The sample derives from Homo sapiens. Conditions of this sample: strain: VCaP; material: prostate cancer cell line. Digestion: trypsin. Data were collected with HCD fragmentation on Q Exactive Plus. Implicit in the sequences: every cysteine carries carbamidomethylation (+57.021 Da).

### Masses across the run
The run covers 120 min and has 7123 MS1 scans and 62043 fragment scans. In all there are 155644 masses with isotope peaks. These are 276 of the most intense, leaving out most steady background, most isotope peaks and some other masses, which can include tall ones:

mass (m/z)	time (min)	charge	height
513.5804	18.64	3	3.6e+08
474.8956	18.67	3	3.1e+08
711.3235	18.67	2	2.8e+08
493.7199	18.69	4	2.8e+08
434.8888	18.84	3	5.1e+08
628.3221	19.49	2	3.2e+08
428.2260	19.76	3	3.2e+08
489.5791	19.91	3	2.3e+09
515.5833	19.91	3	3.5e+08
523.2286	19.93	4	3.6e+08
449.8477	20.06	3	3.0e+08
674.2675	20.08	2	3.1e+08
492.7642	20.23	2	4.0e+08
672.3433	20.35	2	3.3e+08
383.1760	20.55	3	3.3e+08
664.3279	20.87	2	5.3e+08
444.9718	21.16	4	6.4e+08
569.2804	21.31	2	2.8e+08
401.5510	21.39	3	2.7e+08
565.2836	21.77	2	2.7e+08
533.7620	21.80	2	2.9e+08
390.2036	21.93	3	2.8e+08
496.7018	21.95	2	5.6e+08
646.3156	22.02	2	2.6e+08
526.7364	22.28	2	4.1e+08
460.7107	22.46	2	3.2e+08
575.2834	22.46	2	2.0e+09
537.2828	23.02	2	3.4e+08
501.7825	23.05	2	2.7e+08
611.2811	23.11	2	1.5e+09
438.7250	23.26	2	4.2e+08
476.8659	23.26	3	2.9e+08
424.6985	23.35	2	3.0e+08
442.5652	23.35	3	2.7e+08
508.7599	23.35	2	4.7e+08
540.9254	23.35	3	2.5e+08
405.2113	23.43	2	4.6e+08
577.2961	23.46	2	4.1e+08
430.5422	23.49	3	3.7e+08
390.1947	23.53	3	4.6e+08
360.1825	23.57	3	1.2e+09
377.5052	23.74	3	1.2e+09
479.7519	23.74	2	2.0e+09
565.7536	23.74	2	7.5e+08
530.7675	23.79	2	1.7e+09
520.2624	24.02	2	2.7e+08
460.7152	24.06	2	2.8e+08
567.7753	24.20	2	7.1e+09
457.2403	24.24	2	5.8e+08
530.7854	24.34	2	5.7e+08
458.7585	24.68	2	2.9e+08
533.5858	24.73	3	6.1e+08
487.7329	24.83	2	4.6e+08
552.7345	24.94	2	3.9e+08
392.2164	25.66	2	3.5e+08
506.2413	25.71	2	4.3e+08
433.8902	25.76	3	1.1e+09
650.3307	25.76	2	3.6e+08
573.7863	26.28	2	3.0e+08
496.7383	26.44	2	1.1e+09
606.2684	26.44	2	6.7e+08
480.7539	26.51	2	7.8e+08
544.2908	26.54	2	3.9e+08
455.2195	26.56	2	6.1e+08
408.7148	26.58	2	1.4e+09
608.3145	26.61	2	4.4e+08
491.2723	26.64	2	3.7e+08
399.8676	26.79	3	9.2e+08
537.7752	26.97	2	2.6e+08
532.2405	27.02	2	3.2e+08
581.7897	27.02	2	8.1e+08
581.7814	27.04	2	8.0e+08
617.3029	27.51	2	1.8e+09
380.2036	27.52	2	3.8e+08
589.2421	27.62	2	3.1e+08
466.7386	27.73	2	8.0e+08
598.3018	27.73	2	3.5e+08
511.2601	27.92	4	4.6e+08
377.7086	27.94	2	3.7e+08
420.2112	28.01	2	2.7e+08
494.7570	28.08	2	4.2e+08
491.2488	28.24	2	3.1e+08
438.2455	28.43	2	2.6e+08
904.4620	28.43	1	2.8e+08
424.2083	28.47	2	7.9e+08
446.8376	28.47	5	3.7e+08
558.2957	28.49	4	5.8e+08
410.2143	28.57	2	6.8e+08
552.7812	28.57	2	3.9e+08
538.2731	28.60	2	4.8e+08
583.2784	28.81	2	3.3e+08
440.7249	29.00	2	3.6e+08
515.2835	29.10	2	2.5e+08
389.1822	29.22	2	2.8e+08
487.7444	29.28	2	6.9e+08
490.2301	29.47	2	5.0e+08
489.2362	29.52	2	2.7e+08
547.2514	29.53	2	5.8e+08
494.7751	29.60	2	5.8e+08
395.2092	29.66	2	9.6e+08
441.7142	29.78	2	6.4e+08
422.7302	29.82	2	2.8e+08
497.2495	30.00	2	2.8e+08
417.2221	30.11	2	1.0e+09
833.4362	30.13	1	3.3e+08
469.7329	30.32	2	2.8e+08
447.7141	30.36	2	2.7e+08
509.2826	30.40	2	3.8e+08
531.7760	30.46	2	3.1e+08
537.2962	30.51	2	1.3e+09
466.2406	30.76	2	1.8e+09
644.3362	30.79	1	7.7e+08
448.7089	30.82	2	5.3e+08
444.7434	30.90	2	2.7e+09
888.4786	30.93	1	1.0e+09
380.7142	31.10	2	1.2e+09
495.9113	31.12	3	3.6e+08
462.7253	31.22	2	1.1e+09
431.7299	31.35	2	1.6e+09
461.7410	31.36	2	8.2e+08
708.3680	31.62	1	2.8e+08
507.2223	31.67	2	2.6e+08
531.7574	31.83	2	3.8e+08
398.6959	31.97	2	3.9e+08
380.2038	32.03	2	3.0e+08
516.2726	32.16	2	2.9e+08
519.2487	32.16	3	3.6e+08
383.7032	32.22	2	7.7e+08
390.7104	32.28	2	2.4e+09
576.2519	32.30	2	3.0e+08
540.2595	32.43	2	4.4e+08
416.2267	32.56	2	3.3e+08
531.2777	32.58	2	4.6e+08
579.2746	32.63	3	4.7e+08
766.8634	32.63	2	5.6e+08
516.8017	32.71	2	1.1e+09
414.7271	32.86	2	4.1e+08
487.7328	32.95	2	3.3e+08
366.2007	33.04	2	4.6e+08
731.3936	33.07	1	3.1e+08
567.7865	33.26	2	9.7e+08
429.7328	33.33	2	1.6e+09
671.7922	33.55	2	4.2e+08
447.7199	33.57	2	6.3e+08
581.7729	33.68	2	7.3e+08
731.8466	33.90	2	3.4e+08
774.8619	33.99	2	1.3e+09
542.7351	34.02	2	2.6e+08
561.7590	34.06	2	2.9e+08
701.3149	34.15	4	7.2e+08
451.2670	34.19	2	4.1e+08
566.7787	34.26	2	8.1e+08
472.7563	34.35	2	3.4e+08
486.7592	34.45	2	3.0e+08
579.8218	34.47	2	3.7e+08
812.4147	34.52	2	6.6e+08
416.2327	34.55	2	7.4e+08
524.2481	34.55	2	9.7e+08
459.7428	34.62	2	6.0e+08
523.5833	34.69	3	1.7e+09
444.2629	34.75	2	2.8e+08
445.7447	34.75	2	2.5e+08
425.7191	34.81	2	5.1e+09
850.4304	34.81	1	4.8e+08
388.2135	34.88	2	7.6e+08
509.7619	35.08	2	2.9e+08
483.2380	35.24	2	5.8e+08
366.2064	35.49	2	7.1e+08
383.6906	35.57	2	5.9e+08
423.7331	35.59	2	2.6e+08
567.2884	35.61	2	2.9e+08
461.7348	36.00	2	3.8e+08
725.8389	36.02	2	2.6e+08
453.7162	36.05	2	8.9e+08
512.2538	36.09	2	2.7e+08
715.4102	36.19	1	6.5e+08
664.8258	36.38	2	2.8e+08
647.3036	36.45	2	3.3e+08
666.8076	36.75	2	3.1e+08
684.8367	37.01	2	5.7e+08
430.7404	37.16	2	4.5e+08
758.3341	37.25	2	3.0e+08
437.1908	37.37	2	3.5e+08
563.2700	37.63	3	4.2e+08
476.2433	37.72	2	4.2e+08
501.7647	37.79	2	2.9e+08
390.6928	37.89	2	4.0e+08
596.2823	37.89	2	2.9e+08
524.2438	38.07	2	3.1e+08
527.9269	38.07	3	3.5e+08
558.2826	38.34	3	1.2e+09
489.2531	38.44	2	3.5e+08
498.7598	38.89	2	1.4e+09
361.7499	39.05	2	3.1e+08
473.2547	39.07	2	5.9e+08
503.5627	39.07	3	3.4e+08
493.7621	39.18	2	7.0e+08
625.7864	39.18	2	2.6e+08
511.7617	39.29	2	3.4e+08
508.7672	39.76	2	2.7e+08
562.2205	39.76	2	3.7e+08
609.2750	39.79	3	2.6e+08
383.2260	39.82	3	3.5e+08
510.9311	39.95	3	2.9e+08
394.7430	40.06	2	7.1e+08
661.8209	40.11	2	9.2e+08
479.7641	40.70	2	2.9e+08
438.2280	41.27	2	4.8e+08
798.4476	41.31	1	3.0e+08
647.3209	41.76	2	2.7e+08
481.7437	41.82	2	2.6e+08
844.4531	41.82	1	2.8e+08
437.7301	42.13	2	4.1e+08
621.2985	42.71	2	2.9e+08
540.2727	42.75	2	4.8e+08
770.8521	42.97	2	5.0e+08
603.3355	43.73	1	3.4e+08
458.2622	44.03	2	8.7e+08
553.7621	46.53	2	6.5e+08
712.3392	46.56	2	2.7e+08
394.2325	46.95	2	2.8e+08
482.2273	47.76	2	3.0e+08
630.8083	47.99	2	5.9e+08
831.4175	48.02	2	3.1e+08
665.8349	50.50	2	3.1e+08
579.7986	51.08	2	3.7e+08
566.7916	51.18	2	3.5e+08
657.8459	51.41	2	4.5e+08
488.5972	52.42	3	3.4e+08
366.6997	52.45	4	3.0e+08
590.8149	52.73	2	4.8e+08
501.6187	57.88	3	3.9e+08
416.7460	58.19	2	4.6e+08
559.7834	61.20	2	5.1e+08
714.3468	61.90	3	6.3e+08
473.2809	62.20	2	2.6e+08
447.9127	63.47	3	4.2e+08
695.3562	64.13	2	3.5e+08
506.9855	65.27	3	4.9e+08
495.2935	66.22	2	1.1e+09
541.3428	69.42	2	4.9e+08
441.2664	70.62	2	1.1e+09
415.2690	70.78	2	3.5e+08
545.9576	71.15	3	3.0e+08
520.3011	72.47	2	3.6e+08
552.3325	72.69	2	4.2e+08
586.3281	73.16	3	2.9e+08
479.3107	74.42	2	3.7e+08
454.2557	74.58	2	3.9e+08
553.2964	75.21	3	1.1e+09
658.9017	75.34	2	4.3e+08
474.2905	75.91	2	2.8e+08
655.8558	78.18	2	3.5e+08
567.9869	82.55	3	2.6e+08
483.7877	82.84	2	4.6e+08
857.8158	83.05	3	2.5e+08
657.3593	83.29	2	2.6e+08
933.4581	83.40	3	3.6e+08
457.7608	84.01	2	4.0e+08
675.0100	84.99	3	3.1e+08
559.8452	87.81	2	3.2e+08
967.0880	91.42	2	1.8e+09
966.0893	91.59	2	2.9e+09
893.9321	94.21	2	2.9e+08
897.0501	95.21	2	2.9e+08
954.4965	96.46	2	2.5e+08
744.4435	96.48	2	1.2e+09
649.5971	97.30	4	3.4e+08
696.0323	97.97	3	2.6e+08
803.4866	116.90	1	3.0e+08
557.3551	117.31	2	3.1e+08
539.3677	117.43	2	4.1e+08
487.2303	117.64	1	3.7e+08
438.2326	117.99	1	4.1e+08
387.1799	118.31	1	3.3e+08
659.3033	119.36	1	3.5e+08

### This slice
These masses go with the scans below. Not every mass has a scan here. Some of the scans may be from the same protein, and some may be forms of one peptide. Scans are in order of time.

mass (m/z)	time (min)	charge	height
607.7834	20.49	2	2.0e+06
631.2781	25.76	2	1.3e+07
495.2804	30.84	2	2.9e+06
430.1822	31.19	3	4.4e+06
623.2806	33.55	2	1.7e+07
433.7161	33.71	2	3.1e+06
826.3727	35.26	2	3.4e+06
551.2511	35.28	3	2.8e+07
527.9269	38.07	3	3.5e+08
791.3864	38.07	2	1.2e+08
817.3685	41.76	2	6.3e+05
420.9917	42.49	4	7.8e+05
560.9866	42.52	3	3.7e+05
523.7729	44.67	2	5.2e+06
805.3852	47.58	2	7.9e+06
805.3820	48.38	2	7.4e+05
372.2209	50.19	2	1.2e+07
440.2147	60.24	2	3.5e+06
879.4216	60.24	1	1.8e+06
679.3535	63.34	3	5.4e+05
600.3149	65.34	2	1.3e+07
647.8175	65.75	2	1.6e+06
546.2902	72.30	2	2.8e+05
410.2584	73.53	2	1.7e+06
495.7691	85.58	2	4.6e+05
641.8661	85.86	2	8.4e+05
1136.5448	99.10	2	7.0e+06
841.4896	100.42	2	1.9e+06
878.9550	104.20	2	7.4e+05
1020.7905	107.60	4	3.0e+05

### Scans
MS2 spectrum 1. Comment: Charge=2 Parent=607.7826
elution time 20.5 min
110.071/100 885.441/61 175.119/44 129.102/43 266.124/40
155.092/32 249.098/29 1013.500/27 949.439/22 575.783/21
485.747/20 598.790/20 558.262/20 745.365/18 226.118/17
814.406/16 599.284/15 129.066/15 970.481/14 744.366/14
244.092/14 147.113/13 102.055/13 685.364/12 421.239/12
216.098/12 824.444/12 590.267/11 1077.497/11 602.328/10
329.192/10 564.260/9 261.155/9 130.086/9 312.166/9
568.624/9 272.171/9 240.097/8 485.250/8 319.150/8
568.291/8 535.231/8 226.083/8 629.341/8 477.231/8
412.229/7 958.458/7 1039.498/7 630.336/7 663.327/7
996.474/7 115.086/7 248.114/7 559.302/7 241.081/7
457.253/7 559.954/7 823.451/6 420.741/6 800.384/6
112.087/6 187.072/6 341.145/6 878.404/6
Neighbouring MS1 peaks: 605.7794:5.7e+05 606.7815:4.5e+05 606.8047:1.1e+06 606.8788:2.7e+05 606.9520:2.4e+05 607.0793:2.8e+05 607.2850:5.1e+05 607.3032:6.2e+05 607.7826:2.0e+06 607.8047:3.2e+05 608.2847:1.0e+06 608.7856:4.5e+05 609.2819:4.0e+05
Best match: HQAEM(ox)ALNER (high)
Protein: SH2/SH3 adapter protein NCK1 (NCK1, P16333)
Explained peaks: 102.055: Imm-E, 110.071: Imm-H, 112.087: Imm-R-NH3, 175.119: y1, 248.114: b2-H2O, 249.098: b2-NH3, 266.124: b2, 319.150: b3-H2O, 575.783: p-CH4SO²⁺, 602.328: y5, 685.364: y6-CH4SO, 814.406: y7-CH4SO, 878.404: y7, 885.441: y8-CH4SO, 949.439: y8, 1013.500: y9-CH4SO, 1077.497: y9

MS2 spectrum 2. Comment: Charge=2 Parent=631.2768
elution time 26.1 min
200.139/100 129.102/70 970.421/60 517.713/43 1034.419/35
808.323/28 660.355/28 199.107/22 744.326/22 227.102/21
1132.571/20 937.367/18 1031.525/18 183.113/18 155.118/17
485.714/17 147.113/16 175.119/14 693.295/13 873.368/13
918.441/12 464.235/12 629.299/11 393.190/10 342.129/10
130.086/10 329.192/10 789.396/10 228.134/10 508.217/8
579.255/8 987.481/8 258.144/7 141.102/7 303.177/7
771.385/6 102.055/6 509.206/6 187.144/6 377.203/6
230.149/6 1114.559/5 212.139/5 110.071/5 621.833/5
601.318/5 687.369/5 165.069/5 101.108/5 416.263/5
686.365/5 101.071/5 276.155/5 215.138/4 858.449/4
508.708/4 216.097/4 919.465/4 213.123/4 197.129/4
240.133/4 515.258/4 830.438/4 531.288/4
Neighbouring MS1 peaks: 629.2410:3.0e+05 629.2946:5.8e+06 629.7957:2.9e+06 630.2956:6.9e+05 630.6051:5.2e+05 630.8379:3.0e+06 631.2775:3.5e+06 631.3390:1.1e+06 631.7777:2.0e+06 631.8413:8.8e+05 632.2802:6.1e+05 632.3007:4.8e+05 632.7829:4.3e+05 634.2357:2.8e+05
Best match: NIPEDNADM(ox)AR (high)
Protein: Bifunctional purine biosynthesis protein ATIC (ATIC, P31939)
Explained peaks: 102.055: Imm-E, 175.119: y1, 200.139: a2, 228.134: b2, 329.192: y3-CH4SO, 342.129: internal PED, 393.190: y3, 485.714: y9-CH4SO²⁺, 508.217: y4, 508.708: y9-H2O²⁺, 515.258: y5-CH4SO, 517.713: y9²⁺, 579.255: y5, 629.299: y6-CH4SO, 693.295: y6, 744.326: y7-CH4SO, 808.323: y7, 873.368: y8-CH4SO, 937.367: y8, 970.421: y9-CH4SO, 1034.419: y9

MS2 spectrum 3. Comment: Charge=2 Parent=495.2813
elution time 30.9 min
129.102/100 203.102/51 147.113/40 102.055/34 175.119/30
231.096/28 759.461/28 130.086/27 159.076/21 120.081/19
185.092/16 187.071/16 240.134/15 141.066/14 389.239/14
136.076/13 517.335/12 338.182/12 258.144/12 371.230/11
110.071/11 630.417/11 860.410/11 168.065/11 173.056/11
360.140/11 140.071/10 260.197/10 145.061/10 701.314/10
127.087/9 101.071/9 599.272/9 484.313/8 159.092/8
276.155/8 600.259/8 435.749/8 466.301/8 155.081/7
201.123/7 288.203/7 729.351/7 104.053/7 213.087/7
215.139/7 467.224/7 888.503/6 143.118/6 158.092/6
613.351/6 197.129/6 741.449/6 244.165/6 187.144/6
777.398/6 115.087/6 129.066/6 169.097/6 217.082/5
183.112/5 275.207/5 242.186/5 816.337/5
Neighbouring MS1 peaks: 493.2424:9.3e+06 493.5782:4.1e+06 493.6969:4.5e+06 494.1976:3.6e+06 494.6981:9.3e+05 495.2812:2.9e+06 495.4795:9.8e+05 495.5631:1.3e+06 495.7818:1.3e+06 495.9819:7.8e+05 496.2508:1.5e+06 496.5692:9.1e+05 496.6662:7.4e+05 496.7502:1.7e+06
Best match: TEEIKLEK (high)
Protein: Histone-lysine N-methyltransferase 2C (KMT2C, Q8NEZ4)
Explained peaks: 102.055: Imm-E, 129.102: y1-H2O, 130.086: y1-NH3, 147.113: y1, 203.102: a2, 213.087: b2-H2O, 231.096: b2, 258.144: y2-H2O, 276.155: y2, 360.140: b3, 371.230: y3-H2O, 389.239: y3, 435.749: y7-H2O²⁺, 484.313: internal EIKL, 517.335: y4, 630.417: y5, 741.449: y6-H2O, 759.461: y6, 888.503: y7

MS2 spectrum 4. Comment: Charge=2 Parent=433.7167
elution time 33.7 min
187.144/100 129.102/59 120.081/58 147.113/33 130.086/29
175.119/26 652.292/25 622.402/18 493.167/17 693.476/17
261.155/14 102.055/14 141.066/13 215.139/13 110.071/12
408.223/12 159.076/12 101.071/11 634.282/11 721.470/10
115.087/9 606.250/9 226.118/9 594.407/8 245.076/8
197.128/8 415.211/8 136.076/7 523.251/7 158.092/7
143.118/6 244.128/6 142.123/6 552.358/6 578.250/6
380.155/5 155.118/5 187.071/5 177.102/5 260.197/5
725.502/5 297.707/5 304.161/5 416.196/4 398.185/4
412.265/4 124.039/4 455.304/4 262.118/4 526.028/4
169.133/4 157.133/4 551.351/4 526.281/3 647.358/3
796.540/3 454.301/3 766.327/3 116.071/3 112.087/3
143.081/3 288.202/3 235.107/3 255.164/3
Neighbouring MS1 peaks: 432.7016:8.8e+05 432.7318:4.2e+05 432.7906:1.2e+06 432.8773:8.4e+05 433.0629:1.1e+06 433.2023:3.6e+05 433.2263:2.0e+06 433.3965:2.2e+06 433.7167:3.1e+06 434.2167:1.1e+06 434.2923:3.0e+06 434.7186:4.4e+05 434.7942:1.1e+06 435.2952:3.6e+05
Best match: TIEDFNK (high)
Protein: PHD finger protein 23 (PHF23, Q9BUL5)
Explained peaks: 102.055: Imm-E, 120.081: Imm-F, 129.102: y1-H2O, 130.086: y1-NH3, 147.113: y1, 187.144: a2, 197.128: b2-H2O, 215.139: b2, 244.128: y2-NH3, 245.076: internal ED, 261.155: y2, 262.118: internal FN, 408.223: y3, 523.251: y4, 634.282: y5-H2O, 652.292: y5

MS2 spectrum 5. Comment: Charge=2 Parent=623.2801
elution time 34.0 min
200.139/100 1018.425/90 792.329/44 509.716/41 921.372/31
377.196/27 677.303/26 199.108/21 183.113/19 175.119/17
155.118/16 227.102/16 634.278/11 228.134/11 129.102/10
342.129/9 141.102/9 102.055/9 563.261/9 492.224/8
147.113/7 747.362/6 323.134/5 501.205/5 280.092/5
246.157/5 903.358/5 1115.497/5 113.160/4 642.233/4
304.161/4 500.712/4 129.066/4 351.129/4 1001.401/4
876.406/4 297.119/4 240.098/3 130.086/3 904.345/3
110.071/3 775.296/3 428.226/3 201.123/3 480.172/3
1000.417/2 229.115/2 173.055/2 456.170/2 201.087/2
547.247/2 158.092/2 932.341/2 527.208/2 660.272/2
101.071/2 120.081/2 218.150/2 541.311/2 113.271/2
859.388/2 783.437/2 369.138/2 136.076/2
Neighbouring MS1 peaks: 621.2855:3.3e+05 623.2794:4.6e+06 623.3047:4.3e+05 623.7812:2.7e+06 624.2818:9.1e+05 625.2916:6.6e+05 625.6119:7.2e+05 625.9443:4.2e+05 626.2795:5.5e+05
Relative to scan 2, this peptide measures about 15.99 Da lighter. Recurring here: that scan's b2 and y1. Moved by the same mass: that scan's y3 to 377.196, y4 to 492.224, y5 to 563.261, y6 to 677.303, y7 to 792.329.
Best match: NIPEDNADMAR (high)
Protein: Bifunctional purine biosynthesis protein ATIC (ATIC, P31939)
Explained peaks: 102.055: Imm-E, 158.092: y1-NH3, 175.119: y1, 199.108: internal PE-CO, 200.139: a2, 227.102: internal PE, 228.134: b2, 246.157: y2, 342.129: internal PED, 377.196: y3, 456.170: internal PEDN, 492.224: y4, 500.712: y9-H2O²⁺, 501.205: y9-NH3²⁺, 509.716: y9²⁺, 527.208: internal PEDNA, 563.261: y5, 642.233: internal PEDNAD, 660.272: y6-NH3, 677.303: y6, 775.296: y7-NH3, 792.329: y7, 903.358: y8-H2O, 904.345: y8-NH3, 921.372: y8, 1001.401: y9-NH3, 1018.425: y9

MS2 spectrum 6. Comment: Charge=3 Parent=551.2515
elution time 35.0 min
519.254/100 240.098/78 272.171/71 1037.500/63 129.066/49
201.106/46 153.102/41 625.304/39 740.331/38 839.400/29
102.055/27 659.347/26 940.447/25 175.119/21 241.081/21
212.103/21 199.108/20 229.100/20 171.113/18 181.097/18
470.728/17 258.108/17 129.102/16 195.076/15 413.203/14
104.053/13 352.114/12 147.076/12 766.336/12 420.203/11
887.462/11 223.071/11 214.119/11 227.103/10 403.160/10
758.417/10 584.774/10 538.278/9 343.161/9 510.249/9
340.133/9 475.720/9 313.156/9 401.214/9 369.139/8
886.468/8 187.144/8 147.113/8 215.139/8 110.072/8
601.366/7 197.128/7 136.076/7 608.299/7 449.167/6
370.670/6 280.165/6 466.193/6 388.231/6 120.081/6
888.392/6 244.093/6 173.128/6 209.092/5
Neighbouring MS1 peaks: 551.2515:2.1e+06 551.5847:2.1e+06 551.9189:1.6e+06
Best match: EQEPMPTVDSHEPR (high)
Protein: Jupiter microtubule associated homolog 2 (JPT2, Q9H910)
Explained peaks: 102.055: a1, 104.053: Imm-M, 110.072: Imm-H, 171.113: internal PT-CO, 175.119: y1, 181.097: internal PT-H2O, 199.108: internal PT, 201.106: internal PM-CO, 209.092: internal EP-H2O, 227.103: internal EP, 229.100: internal PM, 240.098: b2-H2O, 241.081: b2-NH3, 258.108: b2, 272.171: y2, 313.156: y5²⁺, 369.139: b3-H2O, 370.670: y6²⁺, 401.214: y3, 413.203: internal PTVD, 420.203: y7²⁺, 466.193: b4-H2O, 470.728: y8²⁺, 510.249: y9-H2O²⁺, 519.254: y9²⁺, 538.278: y4, 584.774: y10²⁺, 625.304: y5, 740.331: y6, 839.400: y7, 940.447: y8, 1037.500: y9

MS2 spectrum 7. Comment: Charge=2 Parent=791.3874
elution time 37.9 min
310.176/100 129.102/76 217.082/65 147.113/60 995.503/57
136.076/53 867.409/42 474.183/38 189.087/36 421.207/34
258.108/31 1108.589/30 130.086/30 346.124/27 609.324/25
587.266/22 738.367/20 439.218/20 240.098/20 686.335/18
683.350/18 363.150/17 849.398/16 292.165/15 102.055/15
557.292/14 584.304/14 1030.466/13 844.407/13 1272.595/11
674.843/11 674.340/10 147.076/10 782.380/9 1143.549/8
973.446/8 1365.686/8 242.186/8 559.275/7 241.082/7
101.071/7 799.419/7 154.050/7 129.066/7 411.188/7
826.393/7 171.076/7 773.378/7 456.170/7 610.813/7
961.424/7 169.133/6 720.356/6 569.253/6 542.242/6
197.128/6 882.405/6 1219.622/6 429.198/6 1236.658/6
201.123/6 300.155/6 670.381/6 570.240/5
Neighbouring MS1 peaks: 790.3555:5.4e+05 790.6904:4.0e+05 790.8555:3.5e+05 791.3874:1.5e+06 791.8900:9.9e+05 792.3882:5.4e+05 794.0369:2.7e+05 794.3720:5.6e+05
Best match: SEEQLKEEGIEYK (high)
Protein: Dihydrolipoyl dehydrogenase, mitochondrial (DLD, P09622)
Explained peaks: 101.071: Imm-Q, 102.055: Imm-E, 129.102: y1-H2O, 130.086: y1-NH3, 136.076: Imm-Y, 147.113: y1, 189.087: a2, 217.082: b2, 240.098: internal EQ-H2O, 242.186: internal LK, 258.108: internal EQ, 292.165: y2-H2O, 300.155: internal EGI, 310.176: y2, 346.124: b3, 421.207: y3-H2O, 429.198: internal EEGI, 439.218: y3, 456.170: b4-H2O, 474.183: b4, 559.275: a5, 569.253: b5-H2O, 570.240: b5-NH3, 587.266: b5, 609.324: y5, 674.340: y11-H2O²⁺, 674.843: y11-H2O²⁺ 13C, 683.350: y11²⁺, 720.356: y6-H2O, 738.367: y6, 782.380: p-H2O²⁺, 826.393: b7-H2O, 844.407: b7, 849.398: y7-H2O, 867.409: y7, 973.446: b8, 995.503: y8, 1030.466: b9, 1108.589: y9, 1143.549: b10, 1219.622: y10-NH3, 1272.595: b11, 1365.686: y11

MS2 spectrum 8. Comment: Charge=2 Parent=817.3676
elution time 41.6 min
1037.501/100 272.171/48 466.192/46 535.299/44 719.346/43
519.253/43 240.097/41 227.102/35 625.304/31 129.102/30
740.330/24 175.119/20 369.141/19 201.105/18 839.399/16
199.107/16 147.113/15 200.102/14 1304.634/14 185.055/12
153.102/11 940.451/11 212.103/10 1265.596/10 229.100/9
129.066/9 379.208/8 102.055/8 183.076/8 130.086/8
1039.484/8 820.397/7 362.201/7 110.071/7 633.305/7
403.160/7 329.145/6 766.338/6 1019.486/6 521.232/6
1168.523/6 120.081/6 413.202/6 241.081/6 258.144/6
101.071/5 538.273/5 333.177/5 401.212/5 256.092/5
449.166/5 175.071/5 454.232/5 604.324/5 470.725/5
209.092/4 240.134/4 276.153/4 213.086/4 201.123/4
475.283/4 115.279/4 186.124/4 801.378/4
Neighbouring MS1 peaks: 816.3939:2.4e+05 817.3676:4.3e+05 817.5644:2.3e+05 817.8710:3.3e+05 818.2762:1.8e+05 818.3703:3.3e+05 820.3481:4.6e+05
Against scan 6, this peptide measures about 18.01 Da lighter. The peaks in common include that scan's y4, y5, y6, y7, y8, y8²⁺, y9 and y9²⁺.
Best match: EQE(-h2o)PMPTVDSHEPR (medium); E(-h2o)QEPMPTVDSHEPR (very low)
Protein: Jupiter microtubule associated homolog 2 (JPT2, Q9H910)
Explained peaks, taking the likeliest candidate: 101.071: Imm-Q, 102.055: a1, 110.071: Imm-H, 175.119: y1, 199.107: internal PT, 201.105: internal PM-CO, 201.123: internal TV, 209.092: internal E(-h2o)P, 227.102: internal EP, 229.100: internal PM, 240.097: b2-H2O, 241.081: b2-NH3, 272.171: y2, 369.141: b3, 401.212: y3, 413.202: internal PTVD, 449.166: b4-NH3, 466.192: b4, 470.725: y8²⁺, 519.253: y9²⁺, 538.273: y4, 625.304: y5, 633.305: y11²⁺, 740.330: y6, 839.399: y7, 940.451: y8, 1019.486: y9-H2O, 1037.501: y9, 1265.596: y11

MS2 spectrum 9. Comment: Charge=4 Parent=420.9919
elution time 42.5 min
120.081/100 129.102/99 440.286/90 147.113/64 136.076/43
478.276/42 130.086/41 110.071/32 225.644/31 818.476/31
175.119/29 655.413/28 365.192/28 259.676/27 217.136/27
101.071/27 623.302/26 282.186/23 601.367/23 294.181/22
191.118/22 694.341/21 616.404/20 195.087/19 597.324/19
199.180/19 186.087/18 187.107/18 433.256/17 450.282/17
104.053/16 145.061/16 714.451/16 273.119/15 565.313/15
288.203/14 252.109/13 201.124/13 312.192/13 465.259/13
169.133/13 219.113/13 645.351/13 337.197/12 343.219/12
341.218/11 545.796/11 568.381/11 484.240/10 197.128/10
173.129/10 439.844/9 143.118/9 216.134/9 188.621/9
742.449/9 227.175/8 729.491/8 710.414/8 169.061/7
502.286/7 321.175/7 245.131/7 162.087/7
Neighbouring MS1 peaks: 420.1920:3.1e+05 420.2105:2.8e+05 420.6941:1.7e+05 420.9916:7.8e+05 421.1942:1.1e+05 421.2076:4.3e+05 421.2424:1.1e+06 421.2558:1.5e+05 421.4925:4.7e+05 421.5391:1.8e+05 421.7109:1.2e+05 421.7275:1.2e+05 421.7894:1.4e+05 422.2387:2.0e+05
Best match: LGHGLLSGQYSKPPVK (high)
Protein: Ubiquitin carboxyl-terminal hydrolase 13 (USP13, Q92995)
Explained peaks: 101.071: Imm-Q, 110.071: Imm-H, 129.102: y1-H2O, 130.086: y1-NH3, 136.076: Imm-Y, 143.118: a2, 147.113: y1, 252.109: internal GHG, 273.119: internal SGQ, 294.181: internal PPV, 337.197: a4, 365.192: b4, 440.286: y4, 450.282: a5, 465.259: y8-NH3²⁺, 478.276: b5, 502.286: y9²⁺, 545.796: y10²⁺, 568.381: y5, 655.413: y6, 818.476: y7

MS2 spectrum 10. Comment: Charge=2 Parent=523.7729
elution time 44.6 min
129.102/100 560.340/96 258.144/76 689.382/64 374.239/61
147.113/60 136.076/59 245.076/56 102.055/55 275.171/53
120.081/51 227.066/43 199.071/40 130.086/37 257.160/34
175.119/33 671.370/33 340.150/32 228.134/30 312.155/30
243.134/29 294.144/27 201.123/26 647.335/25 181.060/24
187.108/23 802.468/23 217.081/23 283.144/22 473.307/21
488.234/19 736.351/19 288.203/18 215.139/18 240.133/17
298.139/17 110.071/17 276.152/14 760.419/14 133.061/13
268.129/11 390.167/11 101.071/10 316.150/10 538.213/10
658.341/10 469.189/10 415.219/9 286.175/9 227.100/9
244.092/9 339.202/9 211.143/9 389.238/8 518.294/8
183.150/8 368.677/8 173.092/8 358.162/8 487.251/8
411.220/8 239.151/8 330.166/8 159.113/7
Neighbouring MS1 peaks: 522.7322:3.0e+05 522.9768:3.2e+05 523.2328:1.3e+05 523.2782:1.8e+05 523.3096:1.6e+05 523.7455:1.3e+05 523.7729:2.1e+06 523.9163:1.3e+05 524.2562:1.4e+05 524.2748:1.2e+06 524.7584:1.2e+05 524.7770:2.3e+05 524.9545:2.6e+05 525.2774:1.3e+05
Best match: EDLESVVQK (high)
Protein: Rab proteins geranylgeranyltransferase component A 1 (CHM, P24386)
Explained peaks: 101.071: Imm-Q, 102.055: a1, 129.102: y1-H2O, 130.086: y1-NH3, 147.113: y1, 159.113: internal SV-CO, 187.108: internal SV, 215.139: internal LE-CO, 217.081: a2, 227.066: b2-H2O, 228.134: internal VQ, 243.134: internal LE, 245.076: b2, 257.160: y2-H2O, 258.144: y2-NH3, 275.171: y2, 286.175: internal SVV, 298.139: internal ESV-H2O, 316.150: internal ESV, 330.166: a3, 340.150: b3-H2O, 358.162: b3, 374.239: y3, 415.219: internal ESVV, 469.189: b4-H2O, 473.307: y4, 560.340: y5, 671.370: y6-H2O, 689.382: y6, 802.468: y7

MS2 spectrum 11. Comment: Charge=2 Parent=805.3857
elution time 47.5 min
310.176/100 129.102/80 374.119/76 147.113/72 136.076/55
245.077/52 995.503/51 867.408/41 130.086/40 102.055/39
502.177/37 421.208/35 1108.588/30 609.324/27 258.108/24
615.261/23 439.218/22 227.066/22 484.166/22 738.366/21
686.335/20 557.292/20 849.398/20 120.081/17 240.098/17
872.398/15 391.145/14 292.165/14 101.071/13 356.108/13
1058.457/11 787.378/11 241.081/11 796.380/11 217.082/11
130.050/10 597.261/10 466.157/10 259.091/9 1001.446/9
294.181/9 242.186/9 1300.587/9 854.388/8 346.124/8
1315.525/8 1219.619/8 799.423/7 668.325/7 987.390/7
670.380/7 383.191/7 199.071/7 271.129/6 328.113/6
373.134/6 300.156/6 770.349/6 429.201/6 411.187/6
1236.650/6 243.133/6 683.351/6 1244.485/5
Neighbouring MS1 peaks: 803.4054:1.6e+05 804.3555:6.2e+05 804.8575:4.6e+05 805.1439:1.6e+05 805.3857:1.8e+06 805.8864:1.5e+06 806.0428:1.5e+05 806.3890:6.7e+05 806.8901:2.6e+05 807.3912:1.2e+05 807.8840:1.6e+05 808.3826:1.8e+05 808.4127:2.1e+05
Compared with scan 7, this peptide measures about 28.00 Da heavier. The peaks in common include scan 7's y2, y3, y5, y6, y7, y8, y9 and y11²⁺. Shifted by that mass: scan 7's b2 to 245.077, b3 to 374.119, b4 to 502.177, b5 to 615.261, b7 to 872.398.
Best match: (fo)-SEEQLKEEGIEYK (fairly high)
Protein: Dihydrolipoyl dehydrogenase, mitochondrial (DLD, P09622)
Explained peaks: 101.071: Imm-Q, 102.055: Imm-E, 129.102: y1-H2O, 130.086: y1-NH3, 136.076: Imm-Y, 147.113: y1, 217.082: a2, 227.066: b2-H2O, 240.098: internal EQ-H2O, 241.081: internal EE-H2O, 242.186: internal LK, 243.133: internal IE, 245.077: b2, 258.108: internal EQ, 259.091: internal EE, 292.165: y2-H2O, 300.156: internal EGI, 310.176: y2, 346.124: a3, 356.108: b3-H2O, 374.119: b3, 421.208: y3-H2O, 429.201: internal EEGI, 439.218: y3, 484.166: b4-H2O, 502.177: b4, 609.324: y5, 615.261: b5, 683.351: y11²⁺, 738.366: y6, 796.380: p-H2O²⁺, 849.398: y7-H2O, 854.388: b7-H2O, 867.408: y7, 872.398: b7, 995.503: y8, 1001.446: b8, 1058.457: b9, 1108.588: y9, 1219.619: y10-NH3, 1236.650: y10, 1300.587: b11

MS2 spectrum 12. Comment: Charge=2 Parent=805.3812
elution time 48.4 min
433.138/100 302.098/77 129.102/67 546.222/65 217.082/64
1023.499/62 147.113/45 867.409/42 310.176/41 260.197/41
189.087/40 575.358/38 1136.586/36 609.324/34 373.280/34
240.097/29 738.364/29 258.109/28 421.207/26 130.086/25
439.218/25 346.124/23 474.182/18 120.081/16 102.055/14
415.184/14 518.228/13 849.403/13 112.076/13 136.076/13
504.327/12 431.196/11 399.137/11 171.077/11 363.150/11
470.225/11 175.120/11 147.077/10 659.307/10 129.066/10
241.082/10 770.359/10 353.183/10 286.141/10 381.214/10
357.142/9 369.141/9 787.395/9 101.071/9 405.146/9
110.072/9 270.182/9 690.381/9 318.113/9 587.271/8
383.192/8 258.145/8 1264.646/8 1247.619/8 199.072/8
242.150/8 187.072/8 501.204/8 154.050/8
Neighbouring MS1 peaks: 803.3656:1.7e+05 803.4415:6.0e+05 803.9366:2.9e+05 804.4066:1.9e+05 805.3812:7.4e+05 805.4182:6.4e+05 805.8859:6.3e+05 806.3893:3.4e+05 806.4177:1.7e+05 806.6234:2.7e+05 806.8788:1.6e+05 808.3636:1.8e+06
Same precursor as scan 11. A modification may sit on another residue here, which would move the fragments between the two sites. Shared peaks include that scan's y1, y2, y3, y5, y6 and y7.
Best match: SEEQLK(fo)EEGIEYK (fairly high)
Protein: Dihydrolipoyl dehydrogenase, mitochondrial (DLD, P09622)
Explained peaks: 101.071: Imm-Q, 102.055: Imm-E, 129.102: y1-H2O, 130.086: y1-NH3, 136.076: Imm-Y, 147.113: y1, 187.072: internal EG, 189.087: a2, 199.072: b2-H2O, 217.082: b2, 240.097: internal EQ-H2O, 242.150: internal QL, 258.109: internal EQ, 258.145: internal K(fo)E-CO, 270.182: internal LK(fo), 286.141: internal K(fo)E, 310.176: y2, 346.124: b3, 415.184: internal K(fo)EE, 421.207: y3-H2O, 439.218: y3, 474.182: b4, 587.271: b5, 609.324: y5, 738.364: y6, 849.403: y7-H2O, 867.409: y7, 1023.499: y8, 1136.586: y9, 1247.619: y10-NH3, 1264.646: y10

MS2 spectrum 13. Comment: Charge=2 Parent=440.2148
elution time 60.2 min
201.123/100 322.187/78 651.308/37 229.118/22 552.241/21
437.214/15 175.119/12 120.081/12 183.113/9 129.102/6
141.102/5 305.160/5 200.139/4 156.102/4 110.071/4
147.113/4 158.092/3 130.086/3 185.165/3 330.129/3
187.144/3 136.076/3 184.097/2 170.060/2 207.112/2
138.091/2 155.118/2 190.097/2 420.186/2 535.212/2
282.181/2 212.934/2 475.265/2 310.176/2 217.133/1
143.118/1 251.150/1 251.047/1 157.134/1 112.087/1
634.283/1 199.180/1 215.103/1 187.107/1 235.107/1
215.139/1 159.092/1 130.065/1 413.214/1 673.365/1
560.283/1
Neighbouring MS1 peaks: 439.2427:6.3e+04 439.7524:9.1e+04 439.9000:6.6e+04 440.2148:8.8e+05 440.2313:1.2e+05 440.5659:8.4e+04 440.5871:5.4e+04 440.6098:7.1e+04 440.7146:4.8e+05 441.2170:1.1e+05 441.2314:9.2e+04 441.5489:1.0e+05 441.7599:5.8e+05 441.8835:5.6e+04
Best match: DLVDDFR (high)
Protein: RAD50-interacting protein 1 (RINT1, Q6NUQ1)
Explained peaks: 112.087: Imm-R-NH3, 120.081: Imm-F, 158.092: y1-NH3, 175.119: y1, 187.107: internal VD-CO, 201.123: a2, 215.103: internal VD, 229.118: b2, 305.160: y2-NH3, 310.176: b3-H2O, 322.187: y2, 330.129: internal VDD, 420.186: y3-NH3, 437.214: y3, 535.212: y4-NH3, 552.241: y4, 634.283: y5-NH3, 651.308: y5

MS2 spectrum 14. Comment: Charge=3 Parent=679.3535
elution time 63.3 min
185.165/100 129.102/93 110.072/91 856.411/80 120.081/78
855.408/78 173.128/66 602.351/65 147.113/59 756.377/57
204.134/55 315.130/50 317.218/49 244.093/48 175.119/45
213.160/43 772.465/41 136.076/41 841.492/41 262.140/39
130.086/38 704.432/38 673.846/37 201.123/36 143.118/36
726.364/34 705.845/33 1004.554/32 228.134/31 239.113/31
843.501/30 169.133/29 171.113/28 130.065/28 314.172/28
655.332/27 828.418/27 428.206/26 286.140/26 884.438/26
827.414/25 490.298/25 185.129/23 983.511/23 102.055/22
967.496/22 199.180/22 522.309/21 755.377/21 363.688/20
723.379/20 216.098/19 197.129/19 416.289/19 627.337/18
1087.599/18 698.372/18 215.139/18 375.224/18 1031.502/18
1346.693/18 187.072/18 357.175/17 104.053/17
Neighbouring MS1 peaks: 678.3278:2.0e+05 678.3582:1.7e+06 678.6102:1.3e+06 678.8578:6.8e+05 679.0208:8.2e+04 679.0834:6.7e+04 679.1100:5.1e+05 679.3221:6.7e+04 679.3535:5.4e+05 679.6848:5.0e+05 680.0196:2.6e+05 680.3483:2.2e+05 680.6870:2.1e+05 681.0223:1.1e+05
Best match: VLNEAVGAMM(ox)YHTITLTR (low); VLNEAVGAM(ox)MYHTITLTR (low)
Protein: C-terminal-binding protein 2 (CTBP2, P56545)
Explained peaks, taking the likeliest candidate: 102.055: Imm-E, 104.053: Imm-M, 110.072: Imm-H, 136.076: Imm-Y, 175.119: y1, 185.165: a2, 213.160: b2, 228.134: internal AVG, 315.130: internal NEA, 357.175: internal LNE, 490.298: y4, 673.846: y12-CH4SO²⁺, 704.432: y6, 705.845: y12²⁺, 723.379: y13-CH4SO²⁺, 755.377: y13²⁺, 841.492: y7, 855.408: y15²⁺, 1004.554: y8, 1346.693: y12-CH4SO

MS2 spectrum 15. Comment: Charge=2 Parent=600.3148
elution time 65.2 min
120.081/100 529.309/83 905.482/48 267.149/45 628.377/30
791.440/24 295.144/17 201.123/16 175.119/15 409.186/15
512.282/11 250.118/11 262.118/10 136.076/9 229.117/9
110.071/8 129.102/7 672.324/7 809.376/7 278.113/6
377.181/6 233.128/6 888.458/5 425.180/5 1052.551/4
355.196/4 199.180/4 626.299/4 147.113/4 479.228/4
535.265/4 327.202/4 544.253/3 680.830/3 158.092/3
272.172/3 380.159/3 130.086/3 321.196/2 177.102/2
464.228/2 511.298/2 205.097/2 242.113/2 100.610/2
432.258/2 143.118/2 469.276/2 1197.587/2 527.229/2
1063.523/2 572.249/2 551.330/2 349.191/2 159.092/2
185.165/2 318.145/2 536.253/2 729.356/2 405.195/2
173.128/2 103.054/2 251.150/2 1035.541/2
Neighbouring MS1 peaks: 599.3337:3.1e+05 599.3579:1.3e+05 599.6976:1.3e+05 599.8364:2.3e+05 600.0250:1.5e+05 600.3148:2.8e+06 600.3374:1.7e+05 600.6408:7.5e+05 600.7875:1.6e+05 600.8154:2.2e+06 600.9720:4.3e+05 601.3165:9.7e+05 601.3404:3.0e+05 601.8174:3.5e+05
Best match: FFNYVPSGIR (high)
Protein: U3 small nucleolar RNA-associated protein 4 homolog (UTP4, Q969X6)
Explained peaks: 120.081: Imm-F, 136.076: Imm-Y, 158.092: y1-NH3, 175.119: y1, 242.113: internal PSG, 250.118: internal NY-CO, 262.118: internal FN, 267.149: a2, 278.113: internal NY, 295.144: b2, 355.196: internal PSGI, 377.181: internal NYV, 409.186: b3, 425.180: internal FNY, 432.258: y4, 511.298: y5-H2O, 512.282: y5-NH3, 529.309: y5, 544.253: a4, 572.249: b4, 628.377: y6, 791.440: y7, 888.458: y8-NH3, 905.482: y8, 1052.551: y9
Probable co-eluting peptide: DLLPYGFAIHHAGMTR (3+), giving 229.117: b2, 464.228: y4, 535.265: y5, 672.324: y6, 1197.587: y11

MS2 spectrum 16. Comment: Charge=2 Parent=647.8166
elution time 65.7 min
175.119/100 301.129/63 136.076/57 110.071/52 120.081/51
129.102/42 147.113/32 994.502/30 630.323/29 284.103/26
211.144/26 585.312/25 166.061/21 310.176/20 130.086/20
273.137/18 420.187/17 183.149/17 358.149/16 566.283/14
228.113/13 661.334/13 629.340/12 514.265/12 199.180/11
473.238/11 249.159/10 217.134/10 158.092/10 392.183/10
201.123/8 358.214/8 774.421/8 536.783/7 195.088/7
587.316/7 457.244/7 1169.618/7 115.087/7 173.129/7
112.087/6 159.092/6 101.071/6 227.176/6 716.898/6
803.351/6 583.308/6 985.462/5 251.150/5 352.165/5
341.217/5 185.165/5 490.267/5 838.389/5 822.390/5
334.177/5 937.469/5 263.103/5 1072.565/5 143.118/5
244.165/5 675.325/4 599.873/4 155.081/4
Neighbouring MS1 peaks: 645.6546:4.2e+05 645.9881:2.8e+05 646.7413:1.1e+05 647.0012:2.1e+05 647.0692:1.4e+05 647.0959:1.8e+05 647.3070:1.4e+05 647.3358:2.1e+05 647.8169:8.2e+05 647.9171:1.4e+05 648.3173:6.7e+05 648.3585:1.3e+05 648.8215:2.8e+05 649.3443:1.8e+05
Best match: YHGYIFGFYK (high)
Protein: Beta-hexosaminidase subunit beta (HEXB, P07686)
Explained peaks: 110.071: Imm-H, 120.081: Imm-F, 129.102: y1-H2O, 130.086: y1-NH3, 136.076: Imm-Y, 147.113: y1, 195.088: internal HG, 273.137: a2, 301.129: b2, 310.176: y2, 334.177: internal GYI, 352.165: internal FGF, 358.149: b3, 457.244: y3, 514.265: y4, 566.283: y9²⁺, 661.334: y5, 774.421: y6, 838.389: b7, 985.462: b8, 994.502: y8

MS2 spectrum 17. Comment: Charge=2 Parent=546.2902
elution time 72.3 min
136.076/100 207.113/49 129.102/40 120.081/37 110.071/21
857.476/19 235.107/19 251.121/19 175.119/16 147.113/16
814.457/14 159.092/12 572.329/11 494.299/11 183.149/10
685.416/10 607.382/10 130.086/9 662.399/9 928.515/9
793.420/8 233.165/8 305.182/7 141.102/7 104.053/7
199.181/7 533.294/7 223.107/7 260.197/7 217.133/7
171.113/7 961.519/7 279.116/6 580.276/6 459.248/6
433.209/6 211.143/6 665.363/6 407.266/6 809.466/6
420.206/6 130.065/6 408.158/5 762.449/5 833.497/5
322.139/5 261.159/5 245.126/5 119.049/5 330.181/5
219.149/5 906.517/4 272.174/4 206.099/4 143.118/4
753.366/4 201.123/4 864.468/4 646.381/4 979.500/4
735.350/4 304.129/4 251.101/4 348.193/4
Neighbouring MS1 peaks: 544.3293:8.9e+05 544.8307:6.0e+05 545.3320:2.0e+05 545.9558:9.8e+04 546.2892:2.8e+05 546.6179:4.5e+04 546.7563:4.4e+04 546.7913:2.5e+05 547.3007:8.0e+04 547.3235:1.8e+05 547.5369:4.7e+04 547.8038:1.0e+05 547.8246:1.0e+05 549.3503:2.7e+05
Best match: YASYLSFIK (high)
Protein: Endogenous retrovirus group K member 5 Gag polyprotein (ERVK-5, Q9HDB9) (or a close relative)
Explained peaks: 120.081: Imm-F, 129.102: y1-H2O, 130.086: y1-NH3, 136.076: Imm-Y, 147.113: y1, 201.123: internal LS, 207.113: a2, 223.107: internal SY-CO, 233.165: internal FI-CO, 235.107: b2, 251.101: internal SY, 260.197: y2, 261.159: internal FI, 304.129: b3-H2O, 322.139: b3, 330.181: internal LSF-H2O, 348.193: internal LSF, 407.266: y3, 494.299: y4, 580.276: b5-H2O, 607.382: y5, 857.476: y7, 928.515: y8
Probable co-eluting peptide: VFVHYTGWLLDGTK (3+), giving 305.182: y3, 420.206: y4, 533.294: y5, 646.381: y6

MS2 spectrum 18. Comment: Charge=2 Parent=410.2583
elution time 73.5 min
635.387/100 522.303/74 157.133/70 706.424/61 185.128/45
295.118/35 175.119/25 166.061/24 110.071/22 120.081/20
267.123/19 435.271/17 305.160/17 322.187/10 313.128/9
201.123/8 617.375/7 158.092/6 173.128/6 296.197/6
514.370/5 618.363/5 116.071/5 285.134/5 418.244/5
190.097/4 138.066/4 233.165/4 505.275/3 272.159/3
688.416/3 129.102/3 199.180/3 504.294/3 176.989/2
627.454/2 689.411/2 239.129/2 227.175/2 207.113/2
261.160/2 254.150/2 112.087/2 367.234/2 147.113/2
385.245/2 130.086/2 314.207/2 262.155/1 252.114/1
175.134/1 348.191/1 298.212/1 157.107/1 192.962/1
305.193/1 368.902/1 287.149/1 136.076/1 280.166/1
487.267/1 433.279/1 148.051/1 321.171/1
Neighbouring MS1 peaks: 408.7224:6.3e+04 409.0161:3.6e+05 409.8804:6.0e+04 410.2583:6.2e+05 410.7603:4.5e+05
Best match: LALSLFR (fairly high)
Explained peaks: 112.087: Imm-R-NH3, 120.081: Imm-F, 157.107: y1-H2O, 157.133: a2, 158.092: y1-NH3, 173.128: internal LS-CO, 175.119: y1, 185.128: b2, 201.123: internal LS, 233.165: internal LF-CO, 254.150: internal ALS-H2O, 261.160: internal LF, 272.159: internal ALS, 296.197: internal LSL-H2O, 298.212: b3, 305.160: y2-NH3, 314.207: internal LSL, 322.187: y2, 348.191: internal SLF, 367.234: b4-H2O, 385.245: b4, 418.244: y3-NH3, 435.271: y3, 504.294: y4-H2O, 505.275: y4-NH3, 522.303: y4, 617.375: y5-H2O, 618.363: y5-NH3, 635.387: y5, 688.416: y6-H2O, 706.424: y6

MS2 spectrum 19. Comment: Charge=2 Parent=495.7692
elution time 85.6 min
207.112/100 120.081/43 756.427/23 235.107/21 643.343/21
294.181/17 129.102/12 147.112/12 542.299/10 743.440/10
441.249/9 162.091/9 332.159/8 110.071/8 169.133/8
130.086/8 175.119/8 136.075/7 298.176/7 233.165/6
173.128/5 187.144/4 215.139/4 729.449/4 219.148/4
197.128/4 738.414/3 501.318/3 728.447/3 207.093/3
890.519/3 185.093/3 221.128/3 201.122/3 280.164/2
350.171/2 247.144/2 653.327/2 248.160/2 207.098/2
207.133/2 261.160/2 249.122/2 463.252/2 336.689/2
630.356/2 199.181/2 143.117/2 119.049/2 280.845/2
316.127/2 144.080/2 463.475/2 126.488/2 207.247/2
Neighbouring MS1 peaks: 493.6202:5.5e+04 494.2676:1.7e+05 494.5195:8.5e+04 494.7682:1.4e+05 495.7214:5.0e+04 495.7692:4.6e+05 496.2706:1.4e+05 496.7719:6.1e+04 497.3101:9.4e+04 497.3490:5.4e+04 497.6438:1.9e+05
Best match: SFLTTFFK (high)
Protein: Beta-hexosaminidase subunit beta (HEXB, P07686)
Explained peaks: 120.081: Imm-F, 129.102: y1-H2O, 130.086: y1-NH3, 147.112: y1, 187.144: internal LT-CO, 197.128: internal LT-H2O, 207.112: a2, 215.139: internal LT, 221.128: internal TF-CO, 233.165: internal FL-CO, 235.107: b2, 249.122: internal TF, 261.160: internal FL, 294.181: y2, 332.159: internal TTF-H2O, 350.171: internal TTF, 441.249: y3, 463.252: internal FLTT, 542.299: y4, 643.343: y5, 738.414: y6-H2O, 756.427: y6

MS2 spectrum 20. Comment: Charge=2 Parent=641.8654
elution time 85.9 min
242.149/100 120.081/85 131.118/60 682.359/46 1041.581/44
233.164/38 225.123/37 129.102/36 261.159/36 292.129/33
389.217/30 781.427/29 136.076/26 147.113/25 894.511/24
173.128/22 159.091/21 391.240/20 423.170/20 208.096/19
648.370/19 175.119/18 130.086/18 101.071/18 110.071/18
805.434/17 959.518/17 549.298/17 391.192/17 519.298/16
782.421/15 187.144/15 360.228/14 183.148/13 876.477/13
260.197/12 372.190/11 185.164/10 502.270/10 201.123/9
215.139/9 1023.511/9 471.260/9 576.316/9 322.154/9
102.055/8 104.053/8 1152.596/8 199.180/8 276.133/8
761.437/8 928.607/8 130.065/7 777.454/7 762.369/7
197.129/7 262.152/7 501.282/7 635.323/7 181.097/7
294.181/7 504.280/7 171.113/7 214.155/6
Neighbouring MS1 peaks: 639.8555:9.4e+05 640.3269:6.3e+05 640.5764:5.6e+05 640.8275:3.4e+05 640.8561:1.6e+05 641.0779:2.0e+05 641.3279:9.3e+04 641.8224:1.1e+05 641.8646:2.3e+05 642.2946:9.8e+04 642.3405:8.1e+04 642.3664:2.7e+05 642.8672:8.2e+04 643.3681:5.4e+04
Best match: IQFLVYQMLK (high)
Protein: Mitogen-activated protein kinase 12 (MAPK12, P53778)
Explained peaks: 101.071: Imm-Q, 104.053: Imm-M, 120.081: Imm-F, 129.102: y1-H2O, 130.086: y1-NH3, 136.076: Imm-Y, 147.113: y1, 214.155: a2, 225.123: b2-NH3, 233.164: internal FL-CO, 242.149: b2, 260.197: y2, 261.159: internal FL, 276.133: internal QF, 292.129: internal YQ, 360.228: internal FLV, 372.190: b3-NH3, 389.217: b3, 391.240: y3, 423.170: internal YQM, 501.282: y4-H2O, 502.270: y4-NH3, 504.280: internal LVYQ, 519.298: y4, 682.359: y5, 781.427: y6, 894.511: y7, 1041.581: y8

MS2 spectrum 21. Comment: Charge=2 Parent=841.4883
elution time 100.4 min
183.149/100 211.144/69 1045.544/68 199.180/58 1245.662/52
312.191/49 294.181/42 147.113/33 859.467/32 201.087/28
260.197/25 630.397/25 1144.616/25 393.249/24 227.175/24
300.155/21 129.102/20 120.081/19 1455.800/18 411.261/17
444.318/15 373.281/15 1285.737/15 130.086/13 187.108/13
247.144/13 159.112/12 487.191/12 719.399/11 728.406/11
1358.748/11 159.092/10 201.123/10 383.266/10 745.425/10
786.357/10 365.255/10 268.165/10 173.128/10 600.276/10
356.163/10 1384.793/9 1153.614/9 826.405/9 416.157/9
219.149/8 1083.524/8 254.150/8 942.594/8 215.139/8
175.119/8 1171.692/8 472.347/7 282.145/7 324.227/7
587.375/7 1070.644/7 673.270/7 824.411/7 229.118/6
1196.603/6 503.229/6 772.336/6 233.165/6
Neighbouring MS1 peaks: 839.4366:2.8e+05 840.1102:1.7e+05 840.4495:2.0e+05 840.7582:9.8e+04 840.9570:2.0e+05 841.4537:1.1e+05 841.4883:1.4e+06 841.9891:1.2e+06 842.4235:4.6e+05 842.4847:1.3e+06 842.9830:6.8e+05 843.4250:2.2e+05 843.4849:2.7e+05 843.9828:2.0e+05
Best match: IIPLTVWNDWAIIK (high)
Protein: Endogenous retrovirus group K member 5 Gag polyprotein (ERVK-5, Q9HDB9) (or a close relative)
Explained peaks: 129.102: y1-H2O, 130.086: y1-NH3, 147.113: y1, 159.092: Imm-W, 199.180: a2, 227.175: b2, 260.197: y2, 294.181: internal PLT-H2O, 312.191: internal PLT, 324.227: b3, 373.281: y3, 411.261: internal PLTV, 416.157: internal WND, 444.318: y4, 487.191: internal NDWA, 630.397: y5, 719.399: y12-H2O²⁺, 728.406: y12²⁺, 745.425: y6, 859.467: y7, 1045.544: y8, 1144.616: y9, 1245.662: y10, 1358.748: y11, 1455.800: y12

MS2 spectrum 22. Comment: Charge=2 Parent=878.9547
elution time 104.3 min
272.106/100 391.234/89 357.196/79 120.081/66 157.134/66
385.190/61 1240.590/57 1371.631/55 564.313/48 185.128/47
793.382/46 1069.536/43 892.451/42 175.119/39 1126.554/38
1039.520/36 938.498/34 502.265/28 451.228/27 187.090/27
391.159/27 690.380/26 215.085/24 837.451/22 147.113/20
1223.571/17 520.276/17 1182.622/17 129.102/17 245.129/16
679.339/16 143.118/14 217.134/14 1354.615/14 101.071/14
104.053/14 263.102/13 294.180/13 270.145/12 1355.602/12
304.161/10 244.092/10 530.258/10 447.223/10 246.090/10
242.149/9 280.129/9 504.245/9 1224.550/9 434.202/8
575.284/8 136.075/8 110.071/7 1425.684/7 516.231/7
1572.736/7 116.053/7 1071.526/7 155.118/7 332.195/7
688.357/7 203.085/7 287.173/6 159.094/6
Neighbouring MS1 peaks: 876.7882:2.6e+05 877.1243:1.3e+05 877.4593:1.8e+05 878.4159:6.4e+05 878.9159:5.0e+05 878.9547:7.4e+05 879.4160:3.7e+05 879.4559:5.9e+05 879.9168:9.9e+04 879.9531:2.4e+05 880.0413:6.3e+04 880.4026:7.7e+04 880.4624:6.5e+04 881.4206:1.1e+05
Best match: AIFDQLMTFGIEPFK (high)
Protein: Condensin complex subunit 3 (NCAPG, Q9BPX3)
Explained peaks: 101.071: Imm-Q, 104.053: Imm-M, 120.081: Imm-F, 129.102: y1-H2O, 147.113: y1, 157.134: a2, 185.128: b2, 294.180: y2, 332.195: b3, 391.159: internal FDQ, 391.234: y3, 447.223: b4, 502.265: y4-H2O, 504.245: internal IFDQ, 520.276: y4, 575.284: b5, 690.380: y6, 837.451: y7, 938.498: y8, 1069.536: y9, 1182.622: y10

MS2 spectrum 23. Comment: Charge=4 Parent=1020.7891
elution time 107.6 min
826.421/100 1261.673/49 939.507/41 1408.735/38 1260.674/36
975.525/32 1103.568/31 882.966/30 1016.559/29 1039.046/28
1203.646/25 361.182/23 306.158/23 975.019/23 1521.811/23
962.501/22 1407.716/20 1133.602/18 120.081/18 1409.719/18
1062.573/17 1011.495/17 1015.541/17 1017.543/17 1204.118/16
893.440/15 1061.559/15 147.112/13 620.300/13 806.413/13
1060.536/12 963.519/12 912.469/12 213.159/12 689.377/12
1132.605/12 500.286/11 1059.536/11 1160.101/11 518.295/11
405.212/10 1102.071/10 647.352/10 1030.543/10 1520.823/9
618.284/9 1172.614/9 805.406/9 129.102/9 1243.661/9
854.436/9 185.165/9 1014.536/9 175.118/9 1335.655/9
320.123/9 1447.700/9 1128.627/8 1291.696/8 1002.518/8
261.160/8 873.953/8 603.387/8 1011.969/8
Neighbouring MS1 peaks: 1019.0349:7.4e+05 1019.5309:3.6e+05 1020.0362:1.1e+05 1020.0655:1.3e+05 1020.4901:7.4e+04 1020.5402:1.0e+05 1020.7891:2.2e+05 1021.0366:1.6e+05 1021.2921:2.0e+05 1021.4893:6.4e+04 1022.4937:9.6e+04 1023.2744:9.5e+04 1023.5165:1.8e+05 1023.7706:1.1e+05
Best match: EYLESQSQKPVSALLSLEQALLPAILPSRPSDAADEGR selected as M+1 (fairly high)
Protein: Glycerol-3-phosphate acyltransferase 1, mitochondrial (GPAM, Q9HCL2)
Explained peaks: 175.118: y1, 361.182: y3, 618.284: y6, 620.300: y12-H2O²⁺, 826.421: y16²⁺, 873.953: y17-H2O²⁺, 882.966: y17²⁺, 939.507: y18²⁺, 975.019: y19²⁺, 975.525: y19²⁺ 13C, 1030.543: y20-NH3²⁺, 1039.046: y20²⁺, 1103.568: y21²⁺, 1160.101: y22²⁺, 1203.646: y23²⁺, 1447.700: b13

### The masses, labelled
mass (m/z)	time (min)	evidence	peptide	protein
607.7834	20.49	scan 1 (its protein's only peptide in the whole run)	HQAEM(ox)ALNER	NCK1 (rests on one peptide)
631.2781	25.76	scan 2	NIPEDNADM(ox)AR	ATIC
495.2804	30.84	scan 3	TEEIKLEK	KMT2C
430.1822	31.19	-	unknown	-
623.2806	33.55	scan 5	NIPEDNADMAR	ATIC
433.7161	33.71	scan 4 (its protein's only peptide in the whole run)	TIEDFNK	PHF23 (rests on one peptide)
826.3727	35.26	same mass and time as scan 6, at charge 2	EQEPMPTVDSHEPR	JPT2
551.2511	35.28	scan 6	EQEPMPTVDSHEPR	JPT2
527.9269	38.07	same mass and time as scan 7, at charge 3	SEEQLKEEGIEYK	DLD
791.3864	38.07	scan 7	SEEQLKEEGIEYK	DLD
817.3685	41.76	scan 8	EQE(-h2o)PMPTVDSHEPR (site uncertain)	JPT2
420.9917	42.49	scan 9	LGHGLLSGQYSKPPVK	USP13
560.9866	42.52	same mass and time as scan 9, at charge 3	LGHGLLSGQYSKPPVK	USP13
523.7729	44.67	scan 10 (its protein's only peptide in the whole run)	EDLESVVQK	CHM (rests on one peptide)
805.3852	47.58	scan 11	(fo)-SEEQLKEEGIEYK	DLD
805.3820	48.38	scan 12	SEEQLK(fo)EEGIEYK	DLD
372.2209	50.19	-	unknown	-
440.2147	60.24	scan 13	DLVDDFR	RINT1
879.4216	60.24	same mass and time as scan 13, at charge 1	DLVDDFR	RINT1
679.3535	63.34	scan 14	VLNEAVGAMM(ox)YHTITLTR (site uncertain)	CTBP2
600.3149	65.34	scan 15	FFNYVPSGIR	UTP4
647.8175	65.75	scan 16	YHGYIFGFYK	HEXB
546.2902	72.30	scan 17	YASYLSFIK	ERVK-5 (or a close relative)
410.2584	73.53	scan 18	LALSLFR	-
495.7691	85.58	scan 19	SFLTTFFK	HEXB
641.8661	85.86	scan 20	IQFLVYQMLK	MAPK12
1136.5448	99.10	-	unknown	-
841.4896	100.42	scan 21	IIPLTVWNDWAIIK	ERVK-5 (or a close relative)
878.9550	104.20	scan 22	AIFDQLMTFGIEPFK	NCAPG
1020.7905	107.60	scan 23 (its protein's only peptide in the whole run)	EYLESQSQKPVSALLSLEQALLPAILPSRPSDAADEGR selected as M+1	GPAM (rests on one peptide)

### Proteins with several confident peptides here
- Scans 16 and 19: 2 peptides of Beta-hexosaminidase subunit beta (HEXB, P07686). These scans cover residues 101-110 and 331-338 of its 556 residues.
- Scans 17 and 21: 2 peptides of Endogenous retrovirus group K member 5 Gag polyprotein (ERVK-5, Q9HDB9). These scans cover residues 12-20 and 76-89 of its 667 residues. Each could also come from a close relative.